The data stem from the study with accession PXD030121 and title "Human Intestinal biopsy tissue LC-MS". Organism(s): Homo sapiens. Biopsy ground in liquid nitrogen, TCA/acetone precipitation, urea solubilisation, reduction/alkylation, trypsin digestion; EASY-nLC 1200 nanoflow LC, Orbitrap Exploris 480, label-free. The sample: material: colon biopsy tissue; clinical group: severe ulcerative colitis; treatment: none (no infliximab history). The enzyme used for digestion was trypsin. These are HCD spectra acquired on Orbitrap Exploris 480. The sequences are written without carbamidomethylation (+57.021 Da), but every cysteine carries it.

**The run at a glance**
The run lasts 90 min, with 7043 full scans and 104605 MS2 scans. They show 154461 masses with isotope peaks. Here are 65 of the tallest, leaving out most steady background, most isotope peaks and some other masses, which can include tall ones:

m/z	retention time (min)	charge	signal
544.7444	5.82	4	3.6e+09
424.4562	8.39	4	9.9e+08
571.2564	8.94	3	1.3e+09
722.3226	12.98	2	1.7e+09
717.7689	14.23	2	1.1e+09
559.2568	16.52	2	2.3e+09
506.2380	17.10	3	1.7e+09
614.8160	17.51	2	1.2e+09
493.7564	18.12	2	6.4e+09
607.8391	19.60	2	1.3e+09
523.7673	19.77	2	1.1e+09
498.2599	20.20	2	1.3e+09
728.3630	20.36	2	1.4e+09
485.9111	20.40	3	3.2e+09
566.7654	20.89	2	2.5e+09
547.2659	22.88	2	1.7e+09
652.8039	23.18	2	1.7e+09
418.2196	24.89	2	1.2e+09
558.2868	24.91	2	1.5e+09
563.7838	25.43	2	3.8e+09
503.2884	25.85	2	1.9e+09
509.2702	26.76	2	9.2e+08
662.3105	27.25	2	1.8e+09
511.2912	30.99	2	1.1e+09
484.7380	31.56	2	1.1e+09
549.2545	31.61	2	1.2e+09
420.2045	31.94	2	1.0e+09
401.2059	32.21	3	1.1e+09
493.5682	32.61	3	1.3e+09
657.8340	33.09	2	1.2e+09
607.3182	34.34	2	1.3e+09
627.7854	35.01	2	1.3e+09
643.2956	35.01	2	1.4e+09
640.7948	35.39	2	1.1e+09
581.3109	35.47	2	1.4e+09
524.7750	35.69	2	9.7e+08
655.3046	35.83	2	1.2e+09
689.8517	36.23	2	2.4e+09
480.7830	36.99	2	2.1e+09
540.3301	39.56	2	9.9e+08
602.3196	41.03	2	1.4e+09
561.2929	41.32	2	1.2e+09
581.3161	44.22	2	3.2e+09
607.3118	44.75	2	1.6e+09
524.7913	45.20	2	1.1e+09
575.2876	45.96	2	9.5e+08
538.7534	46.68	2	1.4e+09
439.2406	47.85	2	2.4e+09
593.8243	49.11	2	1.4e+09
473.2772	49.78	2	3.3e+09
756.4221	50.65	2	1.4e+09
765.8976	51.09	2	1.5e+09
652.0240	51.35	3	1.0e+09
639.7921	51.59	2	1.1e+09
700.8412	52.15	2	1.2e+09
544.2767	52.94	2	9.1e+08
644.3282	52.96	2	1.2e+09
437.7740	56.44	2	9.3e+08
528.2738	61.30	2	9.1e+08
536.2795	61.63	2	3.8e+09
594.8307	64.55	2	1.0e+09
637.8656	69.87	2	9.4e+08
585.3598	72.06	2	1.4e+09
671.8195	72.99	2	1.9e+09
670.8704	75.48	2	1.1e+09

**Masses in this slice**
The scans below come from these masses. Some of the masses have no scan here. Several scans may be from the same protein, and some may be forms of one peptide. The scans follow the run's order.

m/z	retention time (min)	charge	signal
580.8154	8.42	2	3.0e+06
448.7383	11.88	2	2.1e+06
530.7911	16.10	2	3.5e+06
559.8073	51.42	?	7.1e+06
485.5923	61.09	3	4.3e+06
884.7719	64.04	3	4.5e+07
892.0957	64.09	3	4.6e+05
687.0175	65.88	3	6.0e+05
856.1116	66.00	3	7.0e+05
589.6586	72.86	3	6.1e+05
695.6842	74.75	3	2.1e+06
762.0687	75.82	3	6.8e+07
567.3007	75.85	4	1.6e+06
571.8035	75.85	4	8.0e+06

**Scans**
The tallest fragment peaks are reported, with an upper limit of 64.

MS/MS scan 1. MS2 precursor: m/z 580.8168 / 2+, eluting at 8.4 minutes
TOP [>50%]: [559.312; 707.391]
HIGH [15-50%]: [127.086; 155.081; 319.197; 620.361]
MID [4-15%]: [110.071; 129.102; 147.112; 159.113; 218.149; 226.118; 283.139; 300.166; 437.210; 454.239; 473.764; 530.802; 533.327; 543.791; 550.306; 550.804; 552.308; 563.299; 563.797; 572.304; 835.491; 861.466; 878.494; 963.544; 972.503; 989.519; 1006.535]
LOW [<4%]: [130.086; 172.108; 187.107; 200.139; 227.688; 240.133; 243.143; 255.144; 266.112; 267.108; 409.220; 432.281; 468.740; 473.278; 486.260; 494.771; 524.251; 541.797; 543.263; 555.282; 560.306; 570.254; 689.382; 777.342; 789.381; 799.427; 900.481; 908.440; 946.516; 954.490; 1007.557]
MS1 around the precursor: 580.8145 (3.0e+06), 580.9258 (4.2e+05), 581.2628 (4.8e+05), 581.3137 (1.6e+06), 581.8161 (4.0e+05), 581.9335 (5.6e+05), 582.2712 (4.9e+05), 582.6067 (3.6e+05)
Matched peaks:
y1: 147.11
y2: 218.15
y3: 319.20
y4: 432.28
y5: 533.33
y6: 620.36
y7: 707.39
y8: 878.49
y10^2: 552.31
b2: 155.08
b3: 283.14
b4: 454.24
y1-H2O: 129.10
y1-NH3: 130.09
y2-H2O: 200.14
y7-H2O: 689.38
y8-NH3: 861.47
y9-NH3: 989.52
y9-H2O^2: 494.77
y10-NH3^2: 543.79
b3-NH3: 266.11
b4-NH3: 437.21
b5-NH3: 524.25
a2: 127.09
a3: 255.14
p-NH3^2: 572.30
internal PQ: 226.12
internal QK[Carbamyl]: 300.17
ID: GPQK[Carbamyl]SSTITAK, probability 0.90
Protein: Tenascin (TNC, P24821)

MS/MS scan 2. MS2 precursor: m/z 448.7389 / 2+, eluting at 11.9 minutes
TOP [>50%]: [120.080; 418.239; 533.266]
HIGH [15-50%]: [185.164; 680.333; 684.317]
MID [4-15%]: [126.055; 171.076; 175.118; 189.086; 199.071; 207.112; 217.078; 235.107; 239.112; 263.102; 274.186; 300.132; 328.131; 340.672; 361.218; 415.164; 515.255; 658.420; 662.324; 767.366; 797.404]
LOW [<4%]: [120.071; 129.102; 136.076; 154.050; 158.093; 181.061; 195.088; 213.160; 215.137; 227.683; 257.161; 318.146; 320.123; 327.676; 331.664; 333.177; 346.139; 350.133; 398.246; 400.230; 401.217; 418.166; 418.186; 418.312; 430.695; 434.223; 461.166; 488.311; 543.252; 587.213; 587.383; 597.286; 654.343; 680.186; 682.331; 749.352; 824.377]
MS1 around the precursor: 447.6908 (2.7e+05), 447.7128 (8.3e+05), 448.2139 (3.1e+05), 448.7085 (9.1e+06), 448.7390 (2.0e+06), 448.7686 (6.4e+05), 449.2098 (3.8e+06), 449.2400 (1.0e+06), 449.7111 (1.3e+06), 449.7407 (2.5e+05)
Matched peaks:
y3: 333.18
y4: 434.22
y5: 597.29
y6: 684.32
y7: 797.40
b2: 213.16
y1-H2O: 129.10
a2: 185.16
immonium Y: 136.08
ID: VISYTGEK, probability 0.80 or another sequence or form, probability 0.20
Protein: Tenascin (TNC, P24821), if the peptide is right

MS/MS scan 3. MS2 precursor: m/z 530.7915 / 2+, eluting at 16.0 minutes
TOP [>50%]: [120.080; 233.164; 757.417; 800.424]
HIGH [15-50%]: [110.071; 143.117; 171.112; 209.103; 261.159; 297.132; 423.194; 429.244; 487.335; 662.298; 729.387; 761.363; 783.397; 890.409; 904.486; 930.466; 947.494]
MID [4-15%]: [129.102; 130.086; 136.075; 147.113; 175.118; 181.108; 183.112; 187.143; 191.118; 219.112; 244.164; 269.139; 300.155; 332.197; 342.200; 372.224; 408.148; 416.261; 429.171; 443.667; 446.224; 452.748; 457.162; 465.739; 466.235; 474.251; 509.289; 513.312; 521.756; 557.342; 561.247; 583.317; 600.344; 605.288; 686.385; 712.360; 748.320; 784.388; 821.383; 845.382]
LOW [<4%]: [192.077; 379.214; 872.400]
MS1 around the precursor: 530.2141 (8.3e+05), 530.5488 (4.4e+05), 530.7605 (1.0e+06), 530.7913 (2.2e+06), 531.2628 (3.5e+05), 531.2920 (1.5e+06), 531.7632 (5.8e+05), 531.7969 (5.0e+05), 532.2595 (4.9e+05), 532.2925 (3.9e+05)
Matched peaks:
y1: 147.11
y3: 372.22
y4: 429.24
y5: 600.34
y6: 729.39
y7: 800.42
y8: 947.49
y8^2: 474.25
b2: 261.16
b3: 332.20
y1-H2O: 129.10
y1-NH3: 130.09
y5-NH3: 583.32
y6-NH3: 712.36
y7-NH3: 783.40
y8-NH3: 930.47
y8-NH3^2: 465.74
a2: 233.16
internal FA-CO: 191.12
internal FA: 219.11
immonium F: 120.08
ID: IFAEK[Carbamyl]GPQK, probability 0.90
Protein: Tenascin (TNC, P24821)

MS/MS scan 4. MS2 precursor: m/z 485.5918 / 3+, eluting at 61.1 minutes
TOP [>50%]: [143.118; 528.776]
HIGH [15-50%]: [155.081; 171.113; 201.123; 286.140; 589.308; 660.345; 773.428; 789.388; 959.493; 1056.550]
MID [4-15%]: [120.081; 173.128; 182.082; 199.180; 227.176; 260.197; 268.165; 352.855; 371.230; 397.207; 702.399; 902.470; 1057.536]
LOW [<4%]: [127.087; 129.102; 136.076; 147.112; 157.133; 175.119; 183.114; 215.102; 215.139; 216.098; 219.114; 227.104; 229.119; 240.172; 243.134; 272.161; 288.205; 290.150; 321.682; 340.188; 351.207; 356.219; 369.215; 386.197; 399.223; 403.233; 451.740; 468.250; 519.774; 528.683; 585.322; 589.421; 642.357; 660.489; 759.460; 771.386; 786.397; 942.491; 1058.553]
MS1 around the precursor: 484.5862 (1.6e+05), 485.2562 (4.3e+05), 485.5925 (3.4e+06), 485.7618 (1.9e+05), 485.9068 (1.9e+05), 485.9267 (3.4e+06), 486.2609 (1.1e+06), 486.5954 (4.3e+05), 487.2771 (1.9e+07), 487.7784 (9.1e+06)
Matched peaks:
y1: 175.12
y5: 589.31
y6: 660.35
y7: 789.39
y8: 902.47
y8^2: 451.74
y9: 959.49
y10: 1056.55
y10^2: 528.78
y11^2: 585.32
b2: 171.11
b3: 286.14
b4: 399.22
y7-H2O^2: 386.20
y10-H2O^2: 519.77
a2: 143.12
a4: 371.23
internal PG-CO: 127.09
internal PG: 155.08
internal DI-CO: 201.12
internal VD: 215.10
internal LE-CO: 215.14
internal DI: 229.12
internal LE: 243.13
internal IPG: 268.17
internal PGLE: 397.21
immonium Y: 136.08
ID: AVDIPGLEAAT[Dehydrated]PYR, probability 0.85 or another sequence or form, probability 0.15
Protein: Tenascin (TNC, P24821)

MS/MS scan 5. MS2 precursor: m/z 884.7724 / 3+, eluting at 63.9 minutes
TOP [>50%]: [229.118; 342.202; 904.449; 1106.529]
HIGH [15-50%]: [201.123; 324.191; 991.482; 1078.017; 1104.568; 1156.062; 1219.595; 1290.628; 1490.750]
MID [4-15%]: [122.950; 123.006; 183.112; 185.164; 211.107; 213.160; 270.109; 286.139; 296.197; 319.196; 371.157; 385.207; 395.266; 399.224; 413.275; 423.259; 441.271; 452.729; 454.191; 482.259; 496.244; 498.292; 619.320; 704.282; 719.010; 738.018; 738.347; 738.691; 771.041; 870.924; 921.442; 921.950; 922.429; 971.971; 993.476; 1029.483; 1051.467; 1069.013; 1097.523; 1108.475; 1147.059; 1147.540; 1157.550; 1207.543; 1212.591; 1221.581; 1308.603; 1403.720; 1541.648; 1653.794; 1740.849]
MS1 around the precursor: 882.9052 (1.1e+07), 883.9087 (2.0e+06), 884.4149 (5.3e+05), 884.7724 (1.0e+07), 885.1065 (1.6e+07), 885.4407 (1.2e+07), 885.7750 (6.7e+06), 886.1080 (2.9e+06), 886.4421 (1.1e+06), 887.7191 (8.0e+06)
Matched peaks:
y3: 319.20
y4: 482.26
y5: 619.32
y8: 904.45
y8^2: 452.73
y9: 991.48
y9^2: 496.24
y10: 1104.57
y11: 1219.60
y12: 1290.63
y13: 1403.72
y14: 1490.75
y15: 1653.79
y16: 1740.85
y16^2: 870.92
y17^2: 921.44
y18^2: 971.97
y19^2: 1029.48
y20^2: 1078.02
y21^2: 1106.53
y22^2: 1156.06
y22^3: 771.04
y23^2: 1212.59
b2: 229.12
b3: 342.20
b4: 441.27
b5: 498.29
y20-H2O^2: 1069.01
y21-H2O^2: 1097.52
y22-H2O^2: 1147.06
y22-NH3^2: 1147.54
b2-H2O: 211.11
b3-H2O: 324.19
b4-H2O: 423.26
a2: 201.12
a4: 413.28
internal VI-CO: 185.16
internal VI: 213.16
internal GPD: 270.11
internal PST: 286.14
internal GPDT: 371.16
internal LSPS: 385.21
y17^2+i: 921.95
ID: EVIVGPDTTSYSLADLSPSTHYTAK, probability 0.99
Protein: Tenascin (TNC, P24821)

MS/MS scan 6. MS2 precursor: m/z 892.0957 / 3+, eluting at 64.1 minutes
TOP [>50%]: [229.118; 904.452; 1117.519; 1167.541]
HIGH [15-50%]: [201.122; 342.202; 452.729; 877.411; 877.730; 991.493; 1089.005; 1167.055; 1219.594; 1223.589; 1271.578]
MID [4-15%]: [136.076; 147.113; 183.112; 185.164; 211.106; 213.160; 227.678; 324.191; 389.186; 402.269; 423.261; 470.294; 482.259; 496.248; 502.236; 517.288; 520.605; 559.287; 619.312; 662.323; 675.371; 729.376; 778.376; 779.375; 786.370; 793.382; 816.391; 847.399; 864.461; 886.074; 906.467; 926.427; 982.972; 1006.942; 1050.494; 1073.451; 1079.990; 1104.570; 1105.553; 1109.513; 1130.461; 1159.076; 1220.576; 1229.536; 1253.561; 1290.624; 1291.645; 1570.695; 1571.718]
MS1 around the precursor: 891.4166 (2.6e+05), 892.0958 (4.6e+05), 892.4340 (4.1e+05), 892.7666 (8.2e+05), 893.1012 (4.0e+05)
Against scan 5, this peptide measures about 21.97 Da heavier. Recurring here: scan 5's y5, y8, y8^2, y9, y9^2, y10, y11 and y12. Moved by the same mass, divided by the ion's charge: that scan's y20^2 to 1089.01, y21^2 to 1117.52, y22^2 to 1167.06, y23^2 to 1223.59.
Matched peaks:
y1: 147.11
y4: 482.26
y5: 619.31
y8: 904.45
y8^2: 452.73
y9: 991.49
y9^2: 496.25
y10: 1104.57
y11: 1219.59
y12: 1290.62
y20^2: 1089.01
y21^2: 1117.52
y22^2: 1167.06
y23^2: 1223.59
b2: 229.12
b3: 342.20
b12: 1271.58
y20-H2O^2: 1079.99
b2-H2O: 211.11
b3-H2O: 324.19
b4-H2O: 423.26
b12-H2O: 1253.56
a2: 201.12
internal VI-CO: 185.16
internal VI: 213.16
immonium Y: 136.08
ID: EVIVGPDTTSYSLADLSPSTHYTAK, carrying a sodium ion in place of a proton (+21.982 Da) at an undetermined site, probability 0.90
Protein: Tenascin (TNC, P24821)

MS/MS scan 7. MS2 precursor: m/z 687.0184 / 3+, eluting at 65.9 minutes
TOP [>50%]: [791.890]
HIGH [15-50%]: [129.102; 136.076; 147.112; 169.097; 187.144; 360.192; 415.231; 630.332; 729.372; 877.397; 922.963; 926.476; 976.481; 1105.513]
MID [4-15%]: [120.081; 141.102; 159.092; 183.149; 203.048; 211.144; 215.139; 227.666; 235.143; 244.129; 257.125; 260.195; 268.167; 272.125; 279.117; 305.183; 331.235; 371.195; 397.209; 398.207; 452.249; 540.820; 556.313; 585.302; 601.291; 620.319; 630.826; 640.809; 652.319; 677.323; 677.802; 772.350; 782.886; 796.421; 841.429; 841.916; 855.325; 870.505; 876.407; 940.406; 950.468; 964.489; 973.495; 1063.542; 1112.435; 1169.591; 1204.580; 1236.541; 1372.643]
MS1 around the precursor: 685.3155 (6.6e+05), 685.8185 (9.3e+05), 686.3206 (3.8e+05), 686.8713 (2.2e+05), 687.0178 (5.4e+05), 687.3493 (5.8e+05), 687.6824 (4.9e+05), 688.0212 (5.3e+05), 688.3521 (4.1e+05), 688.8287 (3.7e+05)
Matched peaks:
y1: 147.11
y3: 305.18
y7^2: 371.20
y14: 1372.64
y16^2: 791.89
y17^2: 841.43
y18^2: 922.96
y19^2: 973.50
b2: 215.14
y1-H2O: 129.10
y16-H2O^2: 782.89
y19-H2O^2: 964.49
b3-H2O: 360.19
b5-H2O: 556.31
a2: 187.14
immonium Y: 136.08
ID: ITYVPITGGTPSMVTVDGTK with a sodium ion in place of a proton (+21.982 Da) (unlocalised), probability 0.40 or another sequence or form, probability 0.60
Protein: Tenascin (TNC, P24821), if the peptide is right

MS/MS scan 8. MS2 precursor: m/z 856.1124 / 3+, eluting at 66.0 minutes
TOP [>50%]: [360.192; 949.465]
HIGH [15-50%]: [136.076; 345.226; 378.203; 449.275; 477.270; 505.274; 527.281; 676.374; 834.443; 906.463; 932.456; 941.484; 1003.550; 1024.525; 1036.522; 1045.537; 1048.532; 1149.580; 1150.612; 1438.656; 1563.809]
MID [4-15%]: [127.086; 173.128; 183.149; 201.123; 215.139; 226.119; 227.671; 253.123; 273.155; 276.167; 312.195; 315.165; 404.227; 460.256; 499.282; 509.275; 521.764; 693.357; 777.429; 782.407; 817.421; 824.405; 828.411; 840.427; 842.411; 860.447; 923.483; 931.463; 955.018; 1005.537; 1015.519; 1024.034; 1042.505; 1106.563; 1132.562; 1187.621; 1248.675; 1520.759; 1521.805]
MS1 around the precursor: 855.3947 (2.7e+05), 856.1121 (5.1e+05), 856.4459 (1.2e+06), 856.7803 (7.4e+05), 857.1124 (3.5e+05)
Matched peaks:
y2: 276.17
y3: 404.23
y4: 505.27
y5: 676.37
y6: 777.43
y7: 834.44
y8: 949.47
y9: 1048.53
y10: 1149.58
y11: 1248.68
y14: 1563.81
y14^2: 782.41
y20^2: 1045.54
b2: 215.14
b3: 378.20
b4: 477.27
b10: 1003.55
b12: 1187.62
y7-NH3: 817.42
y8-H2O: 931.46
y8-NH3: 932.46
y10-NH3: 1132.56
y15-NH3^2: 824.41
y20-H2O^2: 1036.52
b3-H2O: 360.19
a4: 449.28
internal VT-CO: 173.13
internal VT: 201.12
internal TK[Carbamyl]: 273.16
internal PIT: 312.20
internal PITGGT: 527.28
immonium Y: 136.08
ID: ITYVPITGGTPSMVTVDGTK[Carbamyl]TQTR, probability 0.90
Protein: Tenascin (TNC, P24821)

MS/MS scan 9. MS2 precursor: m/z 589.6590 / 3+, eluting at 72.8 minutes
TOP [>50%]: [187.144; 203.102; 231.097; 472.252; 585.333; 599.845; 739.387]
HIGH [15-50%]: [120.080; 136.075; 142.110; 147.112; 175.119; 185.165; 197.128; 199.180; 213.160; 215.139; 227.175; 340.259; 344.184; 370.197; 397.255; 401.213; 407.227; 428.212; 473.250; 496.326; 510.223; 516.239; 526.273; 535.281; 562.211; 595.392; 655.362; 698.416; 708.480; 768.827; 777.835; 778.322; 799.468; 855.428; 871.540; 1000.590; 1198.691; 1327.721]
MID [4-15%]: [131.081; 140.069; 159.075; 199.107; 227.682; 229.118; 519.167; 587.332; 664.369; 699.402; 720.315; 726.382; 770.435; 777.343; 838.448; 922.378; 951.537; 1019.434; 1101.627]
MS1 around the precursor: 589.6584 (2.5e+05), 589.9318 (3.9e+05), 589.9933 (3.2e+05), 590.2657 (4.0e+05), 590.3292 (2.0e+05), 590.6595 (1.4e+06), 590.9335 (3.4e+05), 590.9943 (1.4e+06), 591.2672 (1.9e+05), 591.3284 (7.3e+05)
Matched peaks:
y1: 175.12
y3: 401.21
y4: 472.25
y5: 585.33
y6: 698.42
y7: 799.47
b4: 516.24
b6: 726.38
b7: 855.43
b7^2: 428.21
b9^2: 535.28
b9-H2O^2: 526.27
internal EIT: 344.18
ID: K[Carbamyl]QSEPLEITLLAPER, probability 0.80 or another sequence or form, probability 0.20
Protein: Tenascin (TNC, P24821), if the peptide is right

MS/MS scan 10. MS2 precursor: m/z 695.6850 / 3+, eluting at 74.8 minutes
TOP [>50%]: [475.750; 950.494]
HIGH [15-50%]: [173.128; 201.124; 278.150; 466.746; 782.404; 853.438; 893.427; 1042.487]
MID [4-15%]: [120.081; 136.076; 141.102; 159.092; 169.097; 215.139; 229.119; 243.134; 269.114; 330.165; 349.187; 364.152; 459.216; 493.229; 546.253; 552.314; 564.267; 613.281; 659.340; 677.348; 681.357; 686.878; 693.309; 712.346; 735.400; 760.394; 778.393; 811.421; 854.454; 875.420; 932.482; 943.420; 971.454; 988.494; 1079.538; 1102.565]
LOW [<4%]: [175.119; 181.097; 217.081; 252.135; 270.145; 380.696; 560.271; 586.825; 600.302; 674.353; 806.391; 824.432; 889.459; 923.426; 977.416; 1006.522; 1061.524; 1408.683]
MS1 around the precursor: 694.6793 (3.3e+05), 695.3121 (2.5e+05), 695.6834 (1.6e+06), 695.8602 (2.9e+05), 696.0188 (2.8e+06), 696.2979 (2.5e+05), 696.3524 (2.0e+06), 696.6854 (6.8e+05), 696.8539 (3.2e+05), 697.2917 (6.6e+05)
Matched peaks:
y1: 175.12
y4: 552.31
y5: 681.36
y6: 782.40
y7: 853.44
y8: 950.49
y8^2: 475.75
y9: 1079.54
y12: 1408.68
b2: 201.12
b3: 330.17
b4: 493.23
b5: 564.27
b6: 677.35
b7: 778.39
b8: 893.43
y8-H2O: 932.48
y8-H2O^2: 466.75
y9-H2O: 1061.52
b5-H2O: 546.25
b6-H2O: 659.34
b7-H2O: 760.39
b8-H2O: 875.42
b9-H2O: 988.49
a2: 173.13
internal PA-CO: 141.10
internal PA: 169.10
internal LT: 215.14
internal TD: 217.08
internal VE: 229.12
internal LE: 243.13
internal PAT-H2O: 252.14
internal PAT: 270.15
internal EYA: 364.15
immonium Y: 136.08
ID: TVEYALTDLEPATEYTLR, probability 0.99
Protein: Tenascin (TNC, P24821)

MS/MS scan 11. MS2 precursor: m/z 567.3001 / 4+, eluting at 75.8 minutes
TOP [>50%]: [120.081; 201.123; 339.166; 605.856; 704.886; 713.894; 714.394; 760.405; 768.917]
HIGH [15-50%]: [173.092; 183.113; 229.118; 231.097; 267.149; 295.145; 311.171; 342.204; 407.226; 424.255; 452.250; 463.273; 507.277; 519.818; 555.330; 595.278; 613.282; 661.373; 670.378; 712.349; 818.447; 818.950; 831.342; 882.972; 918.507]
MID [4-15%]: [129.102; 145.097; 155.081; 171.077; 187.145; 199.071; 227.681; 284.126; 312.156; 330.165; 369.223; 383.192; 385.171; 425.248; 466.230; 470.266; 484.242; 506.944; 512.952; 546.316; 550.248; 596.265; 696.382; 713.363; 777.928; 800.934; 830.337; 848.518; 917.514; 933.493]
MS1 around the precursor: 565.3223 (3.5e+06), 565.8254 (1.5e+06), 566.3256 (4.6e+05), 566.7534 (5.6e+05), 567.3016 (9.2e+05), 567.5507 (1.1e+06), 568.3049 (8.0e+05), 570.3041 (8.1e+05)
Matched peaks:
y3: 369.22
y7^2: 463.27
y8^2: 519.82
y9^2: 555.33
y10^2: 605.86
y11^2: 670.38
y12^2: 704.89
y12^3: 470.27
y13^2: 768.92
y13^3: 512.95
y14^2: 818.45
y15^2: 882.97
y16^2: 933.49
b2: 229.12
b3: 330.17
y11-H2O^2: 661.37
y12-NH3^2: 696.38
y13-NH3^2: 760.41
b3-H2O: 312.16
b4-H2O: 383.19
b5-H2O: 484.24
b6-H2O: 613.28
b7-H2O: 712.35
a2: 201.12
internal TA-CO: 145.10
internal TA-H2O: 155.08
internal S[Dehydrated]E-CO: 171.08
internal TA: 173.09
internal S[Dehydrated]E: 199.07
internal TE: 231.10
y14^2+i: 818.95
ID: DLTATEVQS[Dehydrated]ETALLTWRPPR, probability 0.50 or DLTATEVQSE[Dehydrated]TALLTWRPPR, probability 0.35 or another sequence or form, probability 0.15
Protein: Tenascin (TNC, P24821)

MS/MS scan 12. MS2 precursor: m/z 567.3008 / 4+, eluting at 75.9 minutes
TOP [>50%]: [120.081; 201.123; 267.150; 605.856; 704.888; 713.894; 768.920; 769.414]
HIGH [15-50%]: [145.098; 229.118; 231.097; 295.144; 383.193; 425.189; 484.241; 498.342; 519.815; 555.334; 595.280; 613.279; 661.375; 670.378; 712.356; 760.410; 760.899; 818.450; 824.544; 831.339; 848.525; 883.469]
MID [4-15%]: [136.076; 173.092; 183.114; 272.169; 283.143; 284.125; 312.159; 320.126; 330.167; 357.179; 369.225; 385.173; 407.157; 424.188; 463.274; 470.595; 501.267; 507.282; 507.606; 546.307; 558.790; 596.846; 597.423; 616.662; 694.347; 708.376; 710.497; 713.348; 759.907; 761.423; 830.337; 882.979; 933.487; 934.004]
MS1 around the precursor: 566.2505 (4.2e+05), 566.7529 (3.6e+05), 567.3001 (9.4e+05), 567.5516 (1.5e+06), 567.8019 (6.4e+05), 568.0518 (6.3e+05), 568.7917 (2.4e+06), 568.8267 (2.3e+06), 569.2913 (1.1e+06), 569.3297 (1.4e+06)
Matched peaks:
y2: 272.17
y3: 369.23
y7^2: 463.27
y8^2: 519.82
y9^2: 555.33
y10^2: 605.86
y11^2: 670.38
y12^2: 704.89
y13^2: 768.92
y14^2: 818.45
y15^2: 882.98
b2: 229.12
b3: 330.17
y10-H2O^2: 596.85
y11-H2O^2: 661.38
y13-H2O^2: 759.91
y13-NH3^2: 760.41
b3-H2O: 312.16
b4-H2O: 383.19
b5-H2O: 484.24
b6-H2O: 613.28
b7-H2O: 712.36
a2: 201.12
internal TA-CO: 145.10
internal TA: 173.09
internal TE: 231.10
internal EVQ: 357.18
ID: DLTATEVQS[Dehydrated]ETALLTWRPPR, probability 0.60 or DLTATEVQSE[Dehydrated]TALLTWRPPR, probability 0.25 or another sequence or form, probability 0.15
Protein: Tenascin (TNC, P24821)

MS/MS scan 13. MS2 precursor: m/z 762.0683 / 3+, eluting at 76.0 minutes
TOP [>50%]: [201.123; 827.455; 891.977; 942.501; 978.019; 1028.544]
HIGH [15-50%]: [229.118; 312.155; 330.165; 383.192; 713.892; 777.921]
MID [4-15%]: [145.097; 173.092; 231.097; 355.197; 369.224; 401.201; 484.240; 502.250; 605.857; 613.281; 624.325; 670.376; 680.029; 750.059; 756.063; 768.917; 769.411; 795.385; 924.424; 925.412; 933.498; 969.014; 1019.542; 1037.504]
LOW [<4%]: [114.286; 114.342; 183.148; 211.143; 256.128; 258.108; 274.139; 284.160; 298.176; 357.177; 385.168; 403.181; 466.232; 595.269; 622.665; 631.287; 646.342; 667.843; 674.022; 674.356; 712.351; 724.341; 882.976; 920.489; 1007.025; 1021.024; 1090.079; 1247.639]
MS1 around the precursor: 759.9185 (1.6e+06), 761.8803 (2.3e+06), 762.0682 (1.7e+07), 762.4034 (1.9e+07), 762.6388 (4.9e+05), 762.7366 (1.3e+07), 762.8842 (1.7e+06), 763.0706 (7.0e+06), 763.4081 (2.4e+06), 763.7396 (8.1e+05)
Matched peaks:
y3: 369.22
y10^2: 605.86
y11^2: 670.38
y12^2: 713.89
y13^2: 777.92
y14^2: 827.46
y15^2: 891.98
y16^2: 942.50
y17^2: 978.02
y18^2: 1028.54
b2: 229.12
b3: 330.17
b4: 401.20
b5: 502.25
b6: 631.29
b18^2: 1007.03
y13-H2O^2: 768.92
y13-NH3^2: 769.41
y15-H2O^2: 882.98
y16-H2O^2: 933.50
y17-H2O^2: 969.01
y18-H2O^2: 1019.54
b3-H2O: 312.16
b4-H2O: 383.19
b5-H2O: 484.24
b6-H2O: 613.28
b7-H2O: 712.35
a2: 201.12
p-H2O^3: 756.06
internal TA-CO: 145.10
internal TA: 173.09
internal TE: 231.10
internal TAT-H2O: 256.13
internal TAT: 274.14
internal EVQ: 357.18
internal TATE: 403.18
ID: DLTATEVQSETALLTWRPPR, probability 0.99
Protein: Tenascin (TNC, P24821)

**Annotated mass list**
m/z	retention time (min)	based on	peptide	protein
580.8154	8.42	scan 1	GPQK[Carbamyl]SSTITAK	TNC
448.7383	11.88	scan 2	VISYTGEK (uncertain)	TNC, if the peptide is right
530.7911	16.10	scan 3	IFAEK[Carbamyl]GPQK	TNC
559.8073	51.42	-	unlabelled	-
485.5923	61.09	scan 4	AVDIPGLEAAT[Dehydrated]PYR	TNC
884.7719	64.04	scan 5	EVIVGPDTTSYSLADLSPSTHYTAK	TNC
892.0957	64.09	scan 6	EVIVGPDTTSYSLADLSPSTHYTAK and a sodium ion in place of a proton (+21.982 Da), position not fixed by the fragments	TNC
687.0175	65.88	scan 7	ITYVPITGGTPSMVTVDGTK, carrying a sodium ion in place of a proton (+21.982 Da) at an undetermined site (only a guess)	TNC, if the peptide is right
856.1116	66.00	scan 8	ITYVPITGGTPSMVTVDGTK[Carbamyl]TQTR	TNC
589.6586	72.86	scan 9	K[Carbamyl]QSEPLEITLLAPER (uncertain)	TNC, if the peptide is right
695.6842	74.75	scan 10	TVEYALTDLEPATEYTLR	TNC
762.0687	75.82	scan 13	DLTATEVQSETALLTWRPPR	TNC
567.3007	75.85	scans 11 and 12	DLTATEVQS[Dehydrated]ETALLTWRPPR (site uncertain)	TNC
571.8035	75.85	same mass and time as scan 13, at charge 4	DLTATEVQSETALLTWRPPR	TNC

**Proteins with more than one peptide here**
- Scans 1, 3, 4, 5, 6, 8, 10, 11, 12 and 13: 7 peptides of Tenascin (TNC, P24821). These scans cover residues 1401-1414, 1742-1765, 1849-1882, 1892-1911 and 1930-1954 of its 2201 residues. Scans 2, 7 and 9 may belong here too.